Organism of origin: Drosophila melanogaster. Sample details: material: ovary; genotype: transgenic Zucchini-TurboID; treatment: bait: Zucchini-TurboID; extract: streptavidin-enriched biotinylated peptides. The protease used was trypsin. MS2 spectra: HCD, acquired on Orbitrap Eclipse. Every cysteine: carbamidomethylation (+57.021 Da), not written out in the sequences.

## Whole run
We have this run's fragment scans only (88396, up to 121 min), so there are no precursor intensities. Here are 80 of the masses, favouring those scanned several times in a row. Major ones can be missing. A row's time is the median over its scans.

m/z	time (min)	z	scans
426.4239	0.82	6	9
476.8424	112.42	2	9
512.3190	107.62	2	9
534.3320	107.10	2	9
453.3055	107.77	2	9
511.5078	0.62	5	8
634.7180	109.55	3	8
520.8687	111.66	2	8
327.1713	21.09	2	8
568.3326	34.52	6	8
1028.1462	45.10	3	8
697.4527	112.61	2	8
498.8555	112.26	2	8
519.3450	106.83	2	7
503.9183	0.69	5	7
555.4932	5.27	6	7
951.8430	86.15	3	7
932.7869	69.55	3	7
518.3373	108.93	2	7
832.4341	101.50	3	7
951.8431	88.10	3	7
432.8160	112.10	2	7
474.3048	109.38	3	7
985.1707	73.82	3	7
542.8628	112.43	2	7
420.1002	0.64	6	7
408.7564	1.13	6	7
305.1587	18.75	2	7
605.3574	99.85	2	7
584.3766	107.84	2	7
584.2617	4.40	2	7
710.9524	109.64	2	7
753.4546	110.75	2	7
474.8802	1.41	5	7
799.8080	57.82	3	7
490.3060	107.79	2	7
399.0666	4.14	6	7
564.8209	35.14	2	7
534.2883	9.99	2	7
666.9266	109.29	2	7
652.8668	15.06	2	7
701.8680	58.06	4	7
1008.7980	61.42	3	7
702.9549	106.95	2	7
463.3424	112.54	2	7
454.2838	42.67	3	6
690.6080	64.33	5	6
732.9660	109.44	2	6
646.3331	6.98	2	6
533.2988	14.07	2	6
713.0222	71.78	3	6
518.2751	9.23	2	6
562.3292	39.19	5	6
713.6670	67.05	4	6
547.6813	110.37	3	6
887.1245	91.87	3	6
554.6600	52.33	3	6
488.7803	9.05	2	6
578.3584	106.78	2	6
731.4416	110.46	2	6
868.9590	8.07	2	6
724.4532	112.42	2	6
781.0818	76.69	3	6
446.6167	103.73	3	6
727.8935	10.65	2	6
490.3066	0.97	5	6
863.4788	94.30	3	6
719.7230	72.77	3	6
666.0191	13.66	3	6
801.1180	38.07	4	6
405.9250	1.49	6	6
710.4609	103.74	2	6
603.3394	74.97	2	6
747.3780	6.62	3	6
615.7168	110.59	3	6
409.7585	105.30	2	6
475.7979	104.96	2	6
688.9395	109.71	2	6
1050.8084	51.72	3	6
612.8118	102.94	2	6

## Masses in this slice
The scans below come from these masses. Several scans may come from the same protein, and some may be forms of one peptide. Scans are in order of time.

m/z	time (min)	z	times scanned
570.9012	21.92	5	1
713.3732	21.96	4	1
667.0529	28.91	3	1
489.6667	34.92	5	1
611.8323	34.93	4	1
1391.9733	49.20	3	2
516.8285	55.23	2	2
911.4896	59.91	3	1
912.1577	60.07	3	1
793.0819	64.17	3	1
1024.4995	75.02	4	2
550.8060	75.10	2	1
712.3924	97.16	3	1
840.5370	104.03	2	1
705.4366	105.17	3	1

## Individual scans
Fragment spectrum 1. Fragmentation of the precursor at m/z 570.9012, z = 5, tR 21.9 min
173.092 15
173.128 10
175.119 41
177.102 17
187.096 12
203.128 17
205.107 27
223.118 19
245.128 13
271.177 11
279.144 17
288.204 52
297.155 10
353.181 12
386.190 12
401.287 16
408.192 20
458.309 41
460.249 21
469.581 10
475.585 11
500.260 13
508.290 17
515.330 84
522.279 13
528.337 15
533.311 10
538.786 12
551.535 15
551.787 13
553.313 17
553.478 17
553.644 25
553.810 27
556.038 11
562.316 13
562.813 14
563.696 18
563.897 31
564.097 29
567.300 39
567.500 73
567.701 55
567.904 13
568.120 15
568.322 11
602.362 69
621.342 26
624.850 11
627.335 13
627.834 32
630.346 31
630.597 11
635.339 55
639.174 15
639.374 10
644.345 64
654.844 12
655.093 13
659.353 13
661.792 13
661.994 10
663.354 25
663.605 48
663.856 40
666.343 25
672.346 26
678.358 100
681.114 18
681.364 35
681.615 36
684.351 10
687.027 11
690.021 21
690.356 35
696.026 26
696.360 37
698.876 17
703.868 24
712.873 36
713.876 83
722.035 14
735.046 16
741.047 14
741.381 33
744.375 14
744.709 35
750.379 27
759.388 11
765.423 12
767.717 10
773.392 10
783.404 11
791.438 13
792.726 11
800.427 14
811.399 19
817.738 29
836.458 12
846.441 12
Best candidate: EAQELGRRAIYHATFRDAYSGGIIR (prob. 99%)
Fragment annotation: 173.092 [a2]; 175.119 [y1]; 271.177 [y2-NH3]; 288.204 [y2]; 401.287 [y3]; 458.309 [y4]; 475.585 [b12 3+]; 515.330 [y5]; 553.810 [b10-H2O 2+]; 562.813 [b10 2+]; 567.300 [parent-H2O 5+]; 567.500 [parent-NH3 5+]; 567.701 [parent-NH3 5+ 13C]; 567.904 [parent-NH3 5+ 13C2]; 602.362 [y6]; 627.834 [y11 2+]; 635.339 [b11-H2O 2+]; 644.345 [b11 2+]; 672.346 [b17 3+]; 678.358 [y12 2+]; 696.026 [b18 3+]; 696.360 [b18 3+ 13C]; 703.868 [b12-H2O 2+]; 712.873 [b12 2+]; 713.876 [y13 2+]; 750.379 [b19 3+]; 765.423 [y7]; 836.458 [y8]

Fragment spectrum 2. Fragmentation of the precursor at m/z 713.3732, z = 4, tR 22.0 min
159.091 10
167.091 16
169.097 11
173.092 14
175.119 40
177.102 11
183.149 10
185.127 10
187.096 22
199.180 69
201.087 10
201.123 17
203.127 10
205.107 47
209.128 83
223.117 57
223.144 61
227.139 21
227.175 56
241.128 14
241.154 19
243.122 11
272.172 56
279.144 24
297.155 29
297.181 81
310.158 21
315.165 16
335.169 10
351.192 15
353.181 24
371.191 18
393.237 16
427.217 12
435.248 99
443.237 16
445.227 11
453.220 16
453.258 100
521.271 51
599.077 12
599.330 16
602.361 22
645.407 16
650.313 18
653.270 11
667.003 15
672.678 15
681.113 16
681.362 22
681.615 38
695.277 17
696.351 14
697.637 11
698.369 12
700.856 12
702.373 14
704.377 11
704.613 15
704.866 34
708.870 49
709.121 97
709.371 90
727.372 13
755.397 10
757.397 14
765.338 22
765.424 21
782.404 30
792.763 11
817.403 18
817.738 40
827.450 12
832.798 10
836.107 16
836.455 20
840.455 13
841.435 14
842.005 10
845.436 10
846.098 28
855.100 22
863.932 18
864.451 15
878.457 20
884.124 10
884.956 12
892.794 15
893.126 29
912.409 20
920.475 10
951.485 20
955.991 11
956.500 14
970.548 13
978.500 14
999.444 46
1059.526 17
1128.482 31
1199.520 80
The same neutral mass as scan 1, in a different charge state and at about the same time. Recurring here: scan 1's y1, y6, y7 and y8.
Best candidate: EAQELGRRAIYHATFRDAYSGGIIR (prob. 99%)
Fragment annotation: 173.092 [a2]; 175.119 [y1]; 201.087 [b2]; 602.361 [y6]; 681.113 [y24 4+]; 681.362 [y24 4+ 13C]; 681.615 [y24 4+ 13C2]; 704.866 [y13-H2O 2+]; 708.870 [parent-H2O 4+]; 709.121 [parent-NH3 4+]; 709.371 [parent-NH3 4+ 13C]; 765.424 [y7]; 782.404 [y14 2+]; 817.403 [b22 3+]; 817.738 [b22 3+ 13C]; 836.455 [y8]; 841.435 [y22 3+]; 855.100 [b23 3+]; 863.932 [y15 2+]; 884.124 [y23 3+]; 892.794 [b24 3+]; 893.126 [b24 3+ 13C]; 920.475 [y16 2+]; 951.485 [y9]; 955.991 [y17 2+]; 956.500 [y17 2+ 13C]

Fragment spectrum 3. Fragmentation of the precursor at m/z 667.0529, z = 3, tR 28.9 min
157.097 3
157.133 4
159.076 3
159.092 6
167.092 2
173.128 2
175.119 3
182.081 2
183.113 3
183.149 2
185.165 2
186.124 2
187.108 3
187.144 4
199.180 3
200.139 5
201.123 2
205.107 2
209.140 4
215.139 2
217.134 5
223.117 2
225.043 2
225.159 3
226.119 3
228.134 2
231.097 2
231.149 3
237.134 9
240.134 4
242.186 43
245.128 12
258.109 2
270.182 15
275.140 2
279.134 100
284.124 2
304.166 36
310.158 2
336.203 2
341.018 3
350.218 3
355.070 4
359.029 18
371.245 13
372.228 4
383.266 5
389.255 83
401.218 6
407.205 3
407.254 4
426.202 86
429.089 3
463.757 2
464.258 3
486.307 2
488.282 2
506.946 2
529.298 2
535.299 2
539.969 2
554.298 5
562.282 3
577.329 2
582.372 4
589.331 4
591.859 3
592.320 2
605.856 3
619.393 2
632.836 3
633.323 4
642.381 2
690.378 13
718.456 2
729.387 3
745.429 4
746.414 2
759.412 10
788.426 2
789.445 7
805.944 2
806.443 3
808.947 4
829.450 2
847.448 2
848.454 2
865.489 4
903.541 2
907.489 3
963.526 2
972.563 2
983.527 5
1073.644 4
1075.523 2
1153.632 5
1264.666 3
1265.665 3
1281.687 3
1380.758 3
Best candidate: GVILVHVQGIGHVTTAGNVK (prob. 99%)
Fragment annotation: 157.097 [b2]; 228.134 [GIG internal]; 242.186 [a3]; 270.182 [b3]; 336.203 [VHV internal]; 350.218 [LVH internal]; 383.266 [b4]; 463.757 [y9 2+]; 464.258 [VHVQ internal]; 488.282 [y5]; 577.329 [y17 3+]; 589.331 [y6]; 605.856 [b12 2+]; 619.393 [b6]; 632.836 [y13-NH3 2+]; 690.378 [y7]; 718.456 [b7]; 759.412 [y15 2+]; 789.445 [y8]; 808.947 [y16 2+]; 865.489 [y17 2+]; 903.541 [b9]; 983.527 [y10]; 1073.644 [b11]; 1153.632 [y12]; 1264.666 [y13-NH3]; 1265.665 [y13-NH3 13C]; 1281.687 [y13]; 1380.758 [y14]

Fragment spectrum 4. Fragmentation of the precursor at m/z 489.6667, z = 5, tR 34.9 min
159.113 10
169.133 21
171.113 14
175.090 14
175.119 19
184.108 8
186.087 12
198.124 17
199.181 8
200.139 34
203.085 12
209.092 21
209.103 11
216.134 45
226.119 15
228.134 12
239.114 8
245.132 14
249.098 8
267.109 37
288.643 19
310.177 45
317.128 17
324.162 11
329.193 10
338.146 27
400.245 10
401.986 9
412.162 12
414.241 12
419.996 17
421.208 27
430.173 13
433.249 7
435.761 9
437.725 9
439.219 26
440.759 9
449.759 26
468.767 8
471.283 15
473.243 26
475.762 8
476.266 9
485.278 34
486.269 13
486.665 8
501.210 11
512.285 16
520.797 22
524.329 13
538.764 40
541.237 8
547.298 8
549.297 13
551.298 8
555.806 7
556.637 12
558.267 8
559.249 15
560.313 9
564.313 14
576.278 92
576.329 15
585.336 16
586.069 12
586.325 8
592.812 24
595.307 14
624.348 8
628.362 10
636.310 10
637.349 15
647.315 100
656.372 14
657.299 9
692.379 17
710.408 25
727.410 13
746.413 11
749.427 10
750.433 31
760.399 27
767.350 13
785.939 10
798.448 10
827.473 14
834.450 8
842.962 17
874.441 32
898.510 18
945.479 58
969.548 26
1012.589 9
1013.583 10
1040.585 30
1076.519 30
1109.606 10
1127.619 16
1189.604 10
Best candidate: NKERISVAAASKIMANIAHEYK (prob. 99%)
Fragment annotation: 171.113 [VA internal]; 175.090 [MA-CO internal]; 186.087 [AN internal]; 198.124 [SK-H2O internal]; 200.139 [NI-CO internal]; 203.085 [MA internal]; 209.103 [AH internal]; 216.134 [SK internal]; 226.119 [b2-NH3]; 228.134 [NI internal]; 239.114 [HE-CO internal]; 245.132 [IM internal]; 249.098 [HE-H2O internal]; 267.109 [HE internal]; 288.643 [y4 2+]; 310.177 [y2]; 317.128 [MAN internal]; 324.162 [y5 2+]; 338.146 [AHE internal]; 412.162 [HEY-H2O internal]; 414.241 [b7 2+]; 421.208 [y3-H2O]; 430.173 [HEY internal]; 437.725 [y7 2+]; 439.219 [y3]; 449.759 [b8 2+]; 473.243 [y8 2+]; 485.278 [b9 2+]; 486.269 [ERIS internal]; 501.210 [AHEY internal]; 512.285 [b10-NH3 2+]; 520.797 [b10 2+]; 538.764 [y9 2+]; 558.267 [y4-H2O]; 559.249 [y4-NH3]; 564.313 [b11 2+]; 576.278 [y4]; 595.307 [y10 2+]; 624.348 [b5-NH3]; 628.362 [b12 2+]; 647.315 [y5]; 760.399 [y6]; 785.939 [b15 2+]; 827.473 [b7]; 834.450 [b16-NH3 2+]; 842.962 [b16 2+]; 874.441 [y7]; 898.510 [b8]; 945.479 [y8]; 969.548 [b9]; 1012.589 [a10]; 1040.585 [b10]; 1076.519 [y9]; 1109.606 [b11-H2O]; 1127.619 [b11]; 1189.604 [y10]

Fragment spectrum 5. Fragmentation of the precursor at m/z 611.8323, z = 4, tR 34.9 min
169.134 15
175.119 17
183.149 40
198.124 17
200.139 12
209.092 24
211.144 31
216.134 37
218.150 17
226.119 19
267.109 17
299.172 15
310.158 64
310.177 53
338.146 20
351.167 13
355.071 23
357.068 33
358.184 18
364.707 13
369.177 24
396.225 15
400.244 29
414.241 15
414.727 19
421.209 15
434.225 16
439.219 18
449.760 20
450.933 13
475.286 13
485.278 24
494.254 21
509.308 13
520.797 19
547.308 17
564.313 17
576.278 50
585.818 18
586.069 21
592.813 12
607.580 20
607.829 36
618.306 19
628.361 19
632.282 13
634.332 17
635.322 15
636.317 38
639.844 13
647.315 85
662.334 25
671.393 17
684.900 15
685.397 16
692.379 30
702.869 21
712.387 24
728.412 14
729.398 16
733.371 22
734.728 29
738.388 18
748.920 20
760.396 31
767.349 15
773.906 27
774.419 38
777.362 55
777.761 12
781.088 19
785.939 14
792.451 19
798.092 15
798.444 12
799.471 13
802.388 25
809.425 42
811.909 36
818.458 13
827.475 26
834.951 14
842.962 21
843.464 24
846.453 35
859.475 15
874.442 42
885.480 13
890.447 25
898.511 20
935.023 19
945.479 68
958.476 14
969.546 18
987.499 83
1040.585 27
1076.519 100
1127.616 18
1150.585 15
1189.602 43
Same neutral mass as scan 4, in a different charge state and at about the same time. Shared peaks include scan 4's y3, y4, y5, y6, y7, y8, y9 and y10.
Best candidate: NKERISVAAASKIMANIAHEYK (prob. 99%)
Fragment annotation: 198.124 [SK-H2O internal]; 216.134 [SK internal]; 226.119 [b2-NH3]; 267.109 [HE internal]; 299.172 [ANI internal]; 310.177 [y2]; 338.146 [AHE internal]; 364.707 [b6 2+]; 414.241 [b7 2+]; 421.209 [y3-H2O]; 439.219 [y3]; 449.760 [b8 2+]; 485.278 [b9 2+]; 520.797 [b10 2+]; 564.313 [b11 2+]; 576.278 [y4]; 607.580 [parent-NH3 4+]; 607.829 [parent-NH3 4+ 13C]; 628.361 [b12 2+]; 647.315 [y5]; 684.900 [b13 2+]; 685.397 [b13 2+ 13C]; 702.869 [y12 2+]; 712.387 [b20 3+]; 728.412 [b6]; 734.728 [y20 3+]; 738.388 [y13 2+]; 760.396 [y6]; 773.906 [y14 2+]; 785.939 [b15 2+]; 809.425 [y15 2+]; 827.475 [b7]; 842.962 [b16 2+]; 843.464 [b16 2+ 13C]; 874.442 [y7]; 898.511 [b8]; 935.023 [b18 2+]; 945.479 [y8]; 969.546 [b9]; 1040.585 [b10]; 1076.519 [y9]; 1127.616 [b11]; 1189.602 [y10]

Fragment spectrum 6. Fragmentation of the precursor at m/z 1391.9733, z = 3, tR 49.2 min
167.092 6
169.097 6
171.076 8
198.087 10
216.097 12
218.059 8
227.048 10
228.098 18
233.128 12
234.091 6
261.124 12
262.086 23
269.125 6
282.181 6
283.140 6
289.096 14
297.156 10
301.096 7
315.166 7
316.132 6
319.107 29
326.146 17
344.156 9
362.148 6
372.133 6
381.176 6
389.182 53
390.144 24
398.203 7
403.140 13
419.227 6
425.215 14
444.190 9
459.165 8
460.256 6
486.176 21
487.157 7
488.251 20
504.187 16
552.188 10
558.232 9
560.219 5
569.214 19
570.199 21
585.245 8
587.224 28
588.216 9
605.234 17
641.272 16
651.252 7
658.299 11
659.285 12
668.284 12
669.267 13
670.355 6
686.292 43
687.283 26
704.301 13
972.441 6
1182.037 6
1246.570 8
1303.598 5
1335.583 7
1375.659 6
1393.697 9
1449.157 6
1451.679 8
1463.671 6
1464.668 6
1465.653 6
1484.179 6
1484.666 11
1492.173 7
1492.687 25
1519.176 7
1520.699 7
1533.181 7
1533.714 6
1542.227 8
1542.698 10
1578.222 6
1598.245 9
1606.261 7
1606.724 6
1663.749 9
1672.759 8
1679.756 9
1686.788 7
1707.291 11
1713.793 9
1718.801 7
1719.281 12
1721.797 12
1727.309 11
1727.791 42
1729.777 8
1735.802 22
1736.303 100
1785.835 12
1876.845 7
Best candidate: no confident match

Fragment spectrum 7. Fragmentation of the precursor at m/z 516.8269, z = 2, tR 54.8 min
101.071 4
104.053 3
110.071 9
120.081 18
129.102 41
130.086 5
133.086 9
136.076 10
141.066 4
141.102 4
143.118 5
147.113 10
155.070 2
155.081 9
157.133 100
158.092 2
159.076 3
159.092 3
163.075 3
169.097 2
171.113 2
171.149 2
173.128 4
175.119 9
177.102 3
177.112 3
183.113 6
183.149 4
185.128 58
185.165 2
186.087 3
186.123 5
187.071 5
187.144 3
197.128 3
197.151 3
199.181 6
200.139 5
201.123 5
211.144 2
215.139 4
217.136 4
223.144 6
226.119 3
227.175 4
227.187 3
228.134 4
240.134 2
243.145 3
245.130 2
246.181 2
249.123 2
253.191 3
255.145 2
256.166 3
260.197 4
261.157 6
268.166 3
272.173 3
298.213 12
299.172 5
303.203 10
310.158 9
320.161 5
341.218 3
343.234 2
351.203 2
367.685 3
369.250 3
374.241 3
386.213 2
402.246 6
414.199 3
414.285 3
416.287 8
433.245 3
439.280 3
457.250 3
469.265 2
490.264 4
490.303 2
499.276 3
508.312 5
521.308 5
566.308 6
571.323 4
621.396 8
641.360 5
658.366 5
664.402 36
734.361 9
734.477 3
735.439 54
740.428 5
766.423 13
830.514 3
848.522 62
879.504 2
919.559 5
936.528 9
Best candidate: LANILFTLK (prob. 99%)
Fragment annotation: 120.081 [immonium F]; 129.102 [y1-H2O]; 130.086 [y1-NH3]; 147.113 [y1]; 157.133 [a2]; 185.128 [b2]; 260.197 [y2]; 299.172 [b3]; 341.218 [NIL internal]; 343.234 [y3-H2O]; 374.241 [ILF internal]; 490.303 [y4-H2O]; 508.312 [y4]; 621.396 [y5]; 734.477 [y6]; 830.514 [y7-H2O]; 848.522 [y7]; 919.559 [y8]

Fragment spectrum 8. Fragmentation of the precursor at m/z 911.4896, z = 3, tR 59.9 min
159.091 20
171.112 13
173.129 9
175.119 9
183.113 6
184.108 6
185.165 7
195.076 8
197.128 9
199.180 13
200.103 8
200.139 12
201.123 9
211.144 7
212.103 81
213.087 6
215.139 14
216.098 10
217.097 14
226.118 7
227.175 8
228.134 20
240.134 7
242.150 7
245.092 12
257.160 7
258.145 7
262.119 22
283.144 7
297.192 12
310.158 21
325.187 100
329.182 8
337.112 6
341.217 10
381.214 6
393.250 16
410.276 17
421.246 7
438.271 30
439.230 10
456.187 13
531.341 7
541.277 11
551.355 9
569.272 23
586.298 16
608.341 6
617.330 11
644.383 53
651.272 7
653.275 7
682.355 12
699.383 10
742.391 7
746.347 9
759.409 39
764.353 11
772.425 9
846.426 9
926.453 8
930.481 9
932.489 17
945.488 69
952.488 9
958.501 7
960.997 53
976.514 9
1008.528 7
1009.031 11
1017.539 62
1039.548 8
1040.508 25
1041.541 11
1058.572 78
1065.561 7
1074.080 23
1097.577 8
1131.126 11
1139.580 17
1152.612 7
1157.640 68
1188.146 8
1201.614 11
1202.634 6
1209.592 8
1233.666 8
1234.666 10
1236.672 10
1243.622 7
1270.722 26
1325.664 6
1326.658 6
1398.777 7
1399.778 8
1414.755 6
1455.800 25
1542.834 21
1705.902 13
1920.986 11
Best candidate: FNPNLILGGTYSGQIVLWDNRVQK (prob. 99%)
Fragment annotation: 159.091 [immonium W]; 171.112 [LG internal]; 184.108 [NP-CO internal]; 199.180 [LI-CO internal]; 200.139 [NL-CO internal]; 212.103 [NP internal]; 216.098 [GGT internal]; 227.175 [LI internal]; 228.134 [NL internal]; 242.150 [QI internal]; 245.092 [b2-NH3]; 257.160 [y4-NH3 2+]; 258.145 [y2-NH3]; 262.119 [b2]; 325.187 [PNL internal]; 329.182 [LGGT internal]; 341.217 [NLI internal]; 438.271 [PNLI internal]; 439.230 [NPNL internal]; 456.187 [b4-NH3]; 551.355 [PNLIL internal]; 569.272 [b5-NH3]; 586.298 [b5]; 644.383 [y5]; 682.355 [b6-NH3]; 699.383 [b6]; 759.409 [y6]; 932.489 [y16 2+]; 945.488 [y7]; 952.488 [y17-NH3 2+]; 960.997 [y17 2+]; 1008.528 [y18-H2O 2+]; 1009.031 [y18-NH3 2+]; 1017.539 [y18 2+]; 1041.541 [y8-NH3]; 1058.572 [y8]; 1065.561 [y19-NH3 2+]; 1074.080 [y19 2+]; 1157.640 [y9]; 1270.722 [y10]; 1398.777 [y11]; 1399.778 [y11 13C]; 1455.800 [y12]; 1542.834 [y13]; 1705.902 [y14]; 1920.986 [y17]

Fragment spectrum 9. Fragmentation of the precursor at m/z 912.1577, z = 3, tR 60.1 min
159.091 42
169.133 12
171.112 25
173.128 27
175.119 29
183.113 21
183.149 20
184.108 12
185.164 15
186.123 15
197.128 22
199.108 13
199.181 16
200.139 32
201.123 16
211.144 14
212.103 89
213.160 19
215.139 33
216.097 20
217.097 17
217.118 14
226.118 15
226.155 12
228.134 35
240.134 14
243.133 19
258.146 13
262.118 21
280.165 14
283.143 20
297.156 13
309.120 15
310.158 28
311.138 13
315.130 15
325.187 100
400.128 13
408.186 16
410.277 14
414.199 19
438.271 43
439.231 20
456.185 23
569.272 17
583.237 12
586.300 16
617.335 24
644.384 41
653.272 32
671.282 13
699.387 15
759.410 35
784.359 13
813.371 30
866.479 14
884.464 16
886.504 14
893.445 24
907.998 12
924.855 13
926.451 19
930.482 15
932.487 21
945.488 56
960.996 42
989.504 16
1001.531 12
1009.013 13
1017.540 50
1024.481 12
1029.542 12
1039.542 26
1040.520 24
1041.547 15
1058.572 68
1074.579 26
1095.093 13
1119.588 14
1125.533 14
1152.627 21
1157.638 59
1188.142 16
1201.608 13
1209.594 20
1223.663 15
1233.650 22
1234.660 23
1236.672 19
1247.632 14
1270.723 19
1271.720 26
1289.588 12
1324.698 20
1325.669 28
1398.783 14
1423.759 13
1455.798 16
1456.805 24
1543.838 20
Best candidate: FNPNLILGGTYSGQIVLWDNRVQK selected as M+2 (prob. 99%)
Fragment annotation: 159.091 [immonium W]; 216.097 [GGT internal]; 228.134 [LGG internal]; 258.146 [y2-NH3]; 262.118 [b2]; 325.187 [PNL internal]; 438.271 [PNLI internal]; 439.231 [NPNL internal]; 456.185 [b4-NH3]; 569.272 [b5-NH3]; 586.300 [b5]; 644.384 [y5]; 699.387 [b6]; 759.410 [y6]; 932.487 [y16 2+]; 945.488 [y7]; 960.996 [y17 2+]; 1017.540 [y18 2+]; 1041.547 [y8-NH3]; 1058.572 [y8]; 1157.638 [y9]; 1270.723 [y10]; 1271.720 [y10 13C]; 1398.783 [y11]; 1455.798 [y12]; 1456.805 [y12 13C]

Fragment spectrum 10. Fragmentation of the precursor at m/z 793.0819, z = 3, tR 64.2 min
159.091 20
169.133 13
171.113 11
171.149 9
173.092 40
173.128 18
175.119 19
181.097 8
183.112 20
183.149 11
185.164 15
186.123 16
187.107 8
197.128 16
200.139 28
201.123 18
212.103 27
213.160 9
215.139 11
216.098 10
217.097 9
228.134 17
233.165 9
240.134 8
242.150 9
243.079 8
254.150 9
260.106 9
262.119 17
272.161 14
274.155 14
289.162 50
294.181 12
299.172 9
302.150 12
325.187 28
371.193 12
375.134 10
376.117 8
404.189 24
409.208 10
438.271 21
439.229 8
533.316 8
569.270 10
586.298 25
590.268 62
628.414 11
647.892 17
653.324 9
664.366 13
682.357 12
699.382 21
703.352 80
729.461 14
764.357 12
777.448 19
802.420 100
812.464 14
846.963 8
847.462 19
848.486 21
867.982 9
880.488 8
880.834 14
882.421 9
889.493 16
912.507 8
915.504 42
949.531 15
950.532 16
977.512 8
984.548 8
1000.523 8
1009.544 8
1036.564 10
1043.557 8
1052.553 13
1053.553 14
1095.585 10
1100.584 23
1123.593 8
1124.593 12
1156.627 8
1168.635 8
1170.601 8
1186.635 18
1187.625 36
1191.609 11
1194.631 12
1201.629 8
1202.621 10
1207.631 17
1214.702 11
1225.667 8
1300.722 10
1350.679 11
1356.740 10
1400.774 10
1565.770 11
Compared with scan 8, this peptide measures about 355.22 Da lighter. Recurring here: scan 8's b2, b5 and b6. Shifted by that mass: that scan's y5 to 289.162 (y2 here), y6 to 404.189 (y3 here), y7 to 590.268 (y4 here), y8 to 703.352 (y5 here), y9 to 802.420 (y6 here).
Best candidate: FNPNLILGGTYSGQIVLWDNR (prob. 99%)
Fragment annotation: 159.091 [immonium W]; 175.119 [y1]; 216.098 [GGT internal]; 228.134 [LGG internal]; 262.119 [b2]; 289.162 [y2]; 299.172 [GQI internal]; 325.187 [PNL internal]; 404.189 [y3]; 438.271 [PNLI internal]; 439.229 [NPNL internal]; 569.270 [b5-NH3]; 586.298 [b5]; 590.268 [y4]; 682.357 [b6-NH3]; 699.382 [b6]; 703.352 [y5]; 802.420 [y6]; 812.464 [b7]; 915.504 [y7]; 1009.544 [b10-H2O]; 1043.557 [y8]; 1100.584 [y9]; 1170.601 [y10-NH3]; 1187.625 [y10]; 1350.679 [y11]; 1565.770 [y14]

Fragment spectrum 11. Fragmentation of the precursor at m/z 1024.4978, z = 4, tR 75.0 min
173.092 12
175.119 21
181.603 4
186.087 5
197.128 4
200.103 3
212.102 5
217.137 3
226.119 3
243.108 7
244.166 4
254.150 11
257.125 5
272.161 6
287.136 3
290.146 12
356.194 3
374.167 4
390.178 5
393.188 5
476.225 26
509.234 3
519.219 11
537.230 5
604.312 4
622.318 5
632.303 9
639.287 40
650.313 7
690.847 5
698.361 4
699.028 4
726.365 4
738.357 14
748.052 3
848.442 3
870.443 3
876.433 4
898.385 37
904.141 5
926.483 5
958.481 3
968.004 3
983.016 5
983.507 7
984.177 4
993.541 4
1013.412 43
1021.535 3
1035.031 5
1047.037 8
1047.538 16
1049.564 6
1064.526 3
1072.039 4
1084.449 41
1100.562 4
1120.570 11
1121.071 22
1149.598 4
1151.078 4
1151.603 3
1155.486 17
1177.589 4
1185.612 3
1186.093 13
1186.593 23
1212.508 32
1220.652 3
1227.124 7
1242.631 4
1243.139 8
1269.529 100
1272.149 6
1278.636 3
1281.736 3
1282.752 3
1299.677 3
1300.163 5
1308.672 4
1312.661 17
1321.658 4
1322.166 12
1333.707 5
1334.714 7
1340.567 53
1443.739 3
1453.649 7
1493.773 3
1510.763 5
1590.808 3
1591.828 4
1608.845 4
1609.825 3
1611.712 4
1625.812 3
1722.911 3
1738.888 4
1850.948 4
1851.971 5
Best candidate: ATGGSYIGSQSMKKIVEINQFMLGTLAGGAADCVYWDR (prob. 99%)
Fragment annotation: 173.092 [b2]; 175.119 [y1]; 186.087 [AGG internal]; 200.103 [GAA internal]; 212.102 [b3-H2O]; 243.108 [NQ internal]; 254.150 [LGT-H2O internal]; 257.125 [AGGA internal]; 272.161 [LGT internal]; 287.136 [b4]; 290.146 [y2]; 356.194 [INQ internal]; 374.167 [b5]; 390.178 [NQF internal]; 476.225 [y3]; 509.234 [a6]; 519.219 [b6-H2O]; 537.230 [b6]; 622.318 [a7]; 632.303 [b7-H2O]; 639.287 [y4]; 650.313 [b7]; 698.361 [b20 3+]; 738.357 [y5]; 898.385 [y6]; 983.016 [b19 2+]; 1013.412 [y7]; 1047.037 [b20 2+]; 1047.538 [b20 2+ 13C]; 1084.449 [y8]; 1120.570 [b21 2+]; 1121.071 [b21 2+ 13C]; 1155.486 [y9]; 1177.589 [b22-NH3 2+]; 1186.093 [b22 2+]; 1186.593 [b22 2+ 13C]; 1212.508 [y10]; 1242.631 [b23 2+]; 1243.139 [b23 2+ 13C]; 1269.529 [y11]; 1312.661 [b25-H2O 2+]; 1321.658 [b25 2+]; 1322.166 [b25 2+ 13C]; 1340.567 [y12]; 1453.649 [y13]; 1608.845 [b16]; 1611.712 [y15]

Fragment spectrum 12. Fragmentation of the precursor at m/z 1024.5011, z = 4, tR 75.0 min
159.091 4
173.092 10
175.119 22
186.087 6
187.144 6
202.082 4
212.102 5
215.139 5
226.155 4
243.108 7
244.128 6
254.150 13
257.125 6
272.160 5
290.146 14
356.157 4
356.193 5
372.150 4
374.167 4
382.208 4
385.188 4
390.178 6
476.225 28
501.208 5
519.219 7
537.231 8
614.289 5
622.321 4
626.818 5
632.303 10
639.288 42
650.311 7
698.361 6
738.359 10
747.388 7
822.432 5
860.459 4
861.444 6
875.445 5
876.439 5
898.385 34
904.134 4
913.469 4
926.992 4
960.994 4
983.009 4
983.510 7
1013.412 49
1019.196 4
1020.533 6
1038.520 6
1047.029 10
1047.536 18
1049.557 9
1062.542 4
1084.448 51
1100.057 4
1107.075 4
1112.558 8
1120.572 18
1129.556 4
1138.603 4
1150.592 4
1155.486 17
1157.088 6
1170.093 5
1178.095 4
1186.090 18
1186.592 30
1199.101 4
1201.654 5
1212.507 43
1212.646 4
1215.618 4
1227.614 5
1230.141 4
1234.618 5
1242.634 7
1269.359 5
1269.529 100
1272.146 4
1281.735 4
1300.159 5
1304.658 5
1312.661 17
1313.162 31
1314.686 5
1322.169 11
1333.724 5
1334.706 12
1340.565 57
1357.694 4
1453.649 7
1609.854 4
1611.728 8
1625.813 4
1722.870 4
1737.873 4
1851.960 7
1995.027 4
The same precursor as scan 11 and at about the same time. Recurring here: scan 11's y7, y8, y9, y10, y11, y12, y13 and y15.
Best candidate: ATGGSYIGSQSMKKIVEINQFMLGTLAGGAADCVYWDR (prob. 99%)
Fragment annotation: 159.091 [immonium W]; 173.092 [b2]; 175.119 [y1]; 186.087 [AGG internal]; 187.144 [TL-CO internal]; 202.082 [GGS internal]; 212.102 [b3-H2O]; 215.139 [TL internal]; 243.108 [NQ internal]; 254.150 [LGT-H2O internal]; 257.125 [AGGA internal]; 272.160 [LGT internal]; 290.146 [y2]; 356.157 [b5-H2O]; 356.193 [INQ internal]; 374.167 [b5]; 390.178 [NQF internal]; 476.225 [y3]; 519.219 [b6-H2O]; 537.231 [b6]; 622.321 [a7]; 632.303 [b7-H2O]; 639.288 [y4]; 650.311 [b7]; 698.361 [b20 3+]; 738.359 [y5]; 747.388 [b21 3+]; 898.385 [y6]; 983.009 [b19 2+]; 983.510 [b19 2+ 13C]; 1013.412 [y7]; 1038.520 [b20-NH3 2+]; 1047.029 [b20 2+]; 1047.536 [b20 2+ 13C]; 1084.448 [y8]; 1120.572 [b21 2+]; 1155.486 [y9]; 1186.090 [b22 2+]; 1186.592 [b22 2+ 13C]; 1212.507 [y10]; 1242.634 [b23 2+]; 1269.529 [y11]; 1312.661 [b25-H2O 2+]; 1313.162 [b25-NH3 2+]; 1340.565 [y12]; 1453.649 [y13]; 1611.728 [y15]; 1737.873 [b17]

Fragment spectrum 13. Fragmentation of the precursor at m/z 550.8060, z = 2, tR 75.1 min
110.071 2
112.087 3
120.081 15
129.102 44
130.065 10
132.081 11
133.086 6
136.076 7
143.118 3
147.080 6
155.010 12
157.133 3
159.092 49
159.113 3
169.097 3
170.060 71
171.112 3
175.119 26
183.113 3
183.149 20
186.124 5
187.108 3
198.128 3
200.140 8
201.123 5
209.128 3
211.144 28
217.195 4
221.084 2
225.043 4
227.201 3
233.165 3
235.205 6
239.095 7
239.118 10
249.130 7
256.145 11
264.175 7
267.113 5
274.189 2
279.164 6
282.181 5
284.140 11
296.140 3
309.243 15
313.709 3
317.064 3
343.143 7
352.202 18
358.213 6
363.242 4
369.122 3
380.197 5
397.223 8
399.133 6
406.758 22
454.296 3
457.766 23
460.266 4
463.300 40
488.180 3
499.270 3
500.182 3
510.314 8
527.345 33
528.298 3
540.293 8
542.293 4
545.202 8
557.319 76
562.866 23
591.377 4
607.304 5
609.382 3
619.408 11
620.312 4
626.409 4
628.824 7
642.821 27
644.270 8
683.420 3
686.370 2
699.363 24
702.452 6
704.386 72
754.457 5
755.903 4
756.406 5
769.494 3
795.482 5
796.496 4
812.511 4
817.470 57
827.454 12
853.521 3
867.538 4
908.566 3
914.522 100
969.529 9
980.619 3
Best candidate: WPLFPWVR (prob. 99%)
Fragment annotation: 112.087 [immonium R-NH3]; 120.081 [immonium F]; 159.092 [immonium W]; 175.119 [y1]; 256.145 [a2]; 274.189 [y2]; 279.164 [y4 2+]; 284.140 [b2]; 358.213 [PLF internal]; 397.223 [b3]; 457.766 [y7 2+]; 460.266 [y3]; 540.293 [y4-NH3]; 542.293 [parent-NH3 2+]; 557.319 [y4]; 704.386 [y5]; 817.470 [y6]; 914.522 [y7]

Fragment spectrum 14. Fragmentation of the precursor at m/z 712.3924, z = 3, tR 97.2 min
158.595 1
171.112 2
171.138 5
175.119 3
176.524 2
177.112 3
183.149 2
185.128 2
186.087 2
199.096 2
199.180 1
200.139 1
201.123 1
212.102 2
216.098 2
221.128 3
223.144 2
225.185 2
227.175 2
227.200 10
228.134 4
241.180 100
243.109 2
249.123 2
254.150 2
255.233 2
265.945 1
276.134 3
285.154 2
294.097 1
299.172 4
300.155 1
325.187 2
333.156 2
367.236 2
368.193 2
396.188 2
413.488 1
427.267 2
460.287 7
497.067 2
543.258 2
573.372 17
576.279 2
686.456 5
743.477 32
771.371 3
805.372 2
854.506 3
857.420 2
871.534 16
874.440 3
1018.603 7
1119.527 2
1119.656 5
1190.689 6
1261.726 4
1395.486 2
Best candidate: unidentified

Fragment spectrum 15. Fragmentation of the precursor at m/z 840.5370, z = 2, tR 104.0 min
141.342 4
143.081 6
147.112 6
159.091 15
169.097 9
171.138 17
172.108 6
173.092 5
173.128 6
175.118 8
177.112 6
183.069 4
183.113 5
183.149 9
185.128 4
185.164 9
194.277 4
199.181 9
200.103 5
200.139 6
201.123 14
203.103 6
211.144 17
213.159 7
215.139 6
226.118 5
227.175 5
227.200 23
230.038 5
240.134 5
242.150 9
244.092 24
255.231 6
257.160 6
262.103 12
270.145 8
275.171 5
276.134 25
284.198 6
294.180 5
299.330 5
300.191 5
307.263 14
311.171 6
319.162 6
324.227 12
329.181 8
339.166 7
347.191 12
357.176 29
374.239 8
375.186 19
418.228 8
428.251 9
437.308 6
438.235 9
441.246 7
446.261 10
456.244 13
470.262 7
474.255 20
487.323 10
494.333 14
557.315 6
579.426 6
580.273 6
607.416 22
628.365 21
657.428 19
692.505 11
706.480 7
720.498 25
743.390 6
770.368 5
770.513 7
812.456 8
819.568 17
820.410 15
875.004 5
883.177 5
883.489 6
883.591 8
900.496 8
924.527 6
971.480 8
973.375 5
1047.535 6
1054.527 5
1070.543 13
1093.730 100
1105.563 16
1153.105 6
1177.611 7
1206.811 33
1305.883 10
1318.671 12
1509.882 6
Best candidate: SSSLVLPLLLGLLVQK (prob. 99%)
Fragment annotation: 147.112 [y1]; 244.092 [b3-H2O]; 257.160 [y2-H2O]; 262.103 [b3]; 275.171 [y2]; 284.198 [LLG internal]; 300.191 [SLV internal]; 324.227 [LPL internal]; 347.191 [a4]; 357.176 [b4-H2O]; 374.239 [y3]; 375.186 [b4]; 437.308 [LPLL internal]; 446.261 [a5]; 456.244 [b5-H2O]; 474.255 [b5]; 487.323 [y4]; 494.333 [PLLLG internal]; 607.416 [PLLLGL internal]; 657.428 [y6]; 770.513 [y7]; 883.591 [y8]; 1093.730 [y10]; 1206.811 [y11]; 1305.883 [y12]

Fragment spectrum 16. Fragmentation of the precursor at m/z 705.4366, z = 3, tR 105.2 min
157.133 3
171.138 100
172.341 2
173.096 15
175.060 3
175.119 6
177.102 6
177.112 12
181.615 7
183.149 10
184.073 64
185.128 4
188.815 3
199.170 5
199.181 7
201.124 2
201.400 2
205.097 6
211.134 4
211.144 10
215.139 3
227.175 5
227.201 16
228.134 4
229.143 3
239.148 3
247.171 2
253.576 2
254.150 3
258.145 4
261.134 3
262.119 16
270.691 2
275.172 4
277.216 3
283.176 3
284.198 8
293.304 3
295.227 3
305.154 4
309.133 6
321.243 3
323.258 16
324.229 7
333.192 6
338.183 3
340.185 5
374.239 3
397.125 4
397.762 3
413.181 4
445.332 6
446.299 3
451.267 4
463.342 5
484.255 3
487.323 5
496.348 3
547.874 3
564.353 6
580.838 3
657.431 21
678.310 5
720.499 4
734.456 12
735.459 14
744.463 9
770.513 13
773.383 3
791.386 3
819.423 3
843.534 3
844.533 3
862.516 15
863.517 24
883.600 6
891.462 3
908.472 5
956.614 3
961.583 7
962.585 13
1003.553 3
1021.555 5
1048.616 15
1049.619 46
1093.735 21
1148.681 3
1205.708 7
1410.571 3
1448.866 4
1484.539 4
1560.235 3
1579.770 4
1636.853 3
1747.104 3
Against scan 15, this peptide measures about 434.23 Da heavier. Shared peaks include that scan's y2, y3, y4, y6, y7, y8 and y10. Moved by the same mass: scan 15's b5 to 908.472 (b9 here).
Best candidate: IASYSSSLVLPLLLGLLVQK (prob. 90%)
Fragment annotation: 157.133 [a2]; 185.128 [b2]; 254.150 [b3-H2O]; 258.145 [y2-NH3]; 275.172 [y2]; 374.239 [y3]; 487.323 [y4]; 657.431 [y6]; 678.310 [b7-H2O]; 770.513 [y7]; 791.386 [b8-H2O]; 883.600 [y8]; 908.472 [b9]; 1003.553 [b10-H2O]; 1021.555 [b10]; 1093.735 [y10]
Likely also present: GFGVSVQGIIIYR [z=2] - 175.119 [y1]; 205.097 [b2]; 262.119 [b3]; 338.183 [y2]; 451.267 [y3]; 564.353 [y4]; 734.456 [y6]; 862.516 [y7]; 961.583 [y8]; 1048.616 [y9]

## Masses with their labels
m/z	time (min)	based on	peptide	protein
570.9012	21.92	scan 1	EAQELGRRAIYHATFRDAYSGGIIR	Prosbeta5
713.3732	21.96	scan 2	EAQELGRRAIYHATFRDAYSGGIIR	Prosbeta5
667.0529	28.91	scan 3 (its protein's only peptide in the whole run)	GVILVHVQGIGHVTTAGNVK	ATP6AP2 (rests on one peptide)
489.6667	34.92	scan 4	NKERISVAAASKIMANIAHEYK	Prosbeta5
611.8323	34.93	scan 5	NKERISVAAASKIMANIAHEYK	Prosbeta5
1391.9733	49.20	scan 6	unknown	-
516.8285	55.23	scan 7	LANILFTLK	RE73495p (B3DNM5)
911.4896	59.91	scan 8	FNPNLILGGTYSGQIVLWDNRVQK	sw
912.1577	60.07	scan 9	FNPNLILGGTYSGQIVLWDNRVQK selected as M+2	sw
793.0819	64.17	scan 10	FNPNLILGGTYSGQIVLWDNR	sw
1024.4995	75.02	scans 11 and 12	ATGGSYIGSQSMKKIVEINQFMLGTLAGGAADCVYWDR	Prosbeta5
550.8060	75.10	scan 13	WPLFPWVR	RE73495p (B3DNM5)
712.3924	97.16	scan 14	unknown	-
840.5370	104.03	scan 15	SSSLVLPLLLGLLVQK	RH04535p (Q9VXV4)
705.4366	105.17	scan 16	IASYSSSLVLPLLLGLLVQK	RH04535p (Q9VXV4)

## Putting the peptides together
- Scans 1, 2, 4, 5, 11 and 12: 3 peptides of Proteasome subunit beta (Prosbeta5, Q9NHX7). These scans cover residues 93-130, 143-164 and 224-248 of its 282 residues.
- Scans 7 and 13: 2 peptides of RE73495p (B3DNM5). These scans cover residues 241-249 and 328-335 of its 445 residues.
- Scans 8, 9 and 10: 2 peptides of Cytoplasmic dynein 1 intermediate chain (sw, Q24246). These scans cover residues 377-400 of its 663 residues.
- Scans 15 and 16: 2 peptides of RH04535p (Dmel\CG11655, Q9VXV4). These scans cover residues 285-304 of its 455 residues.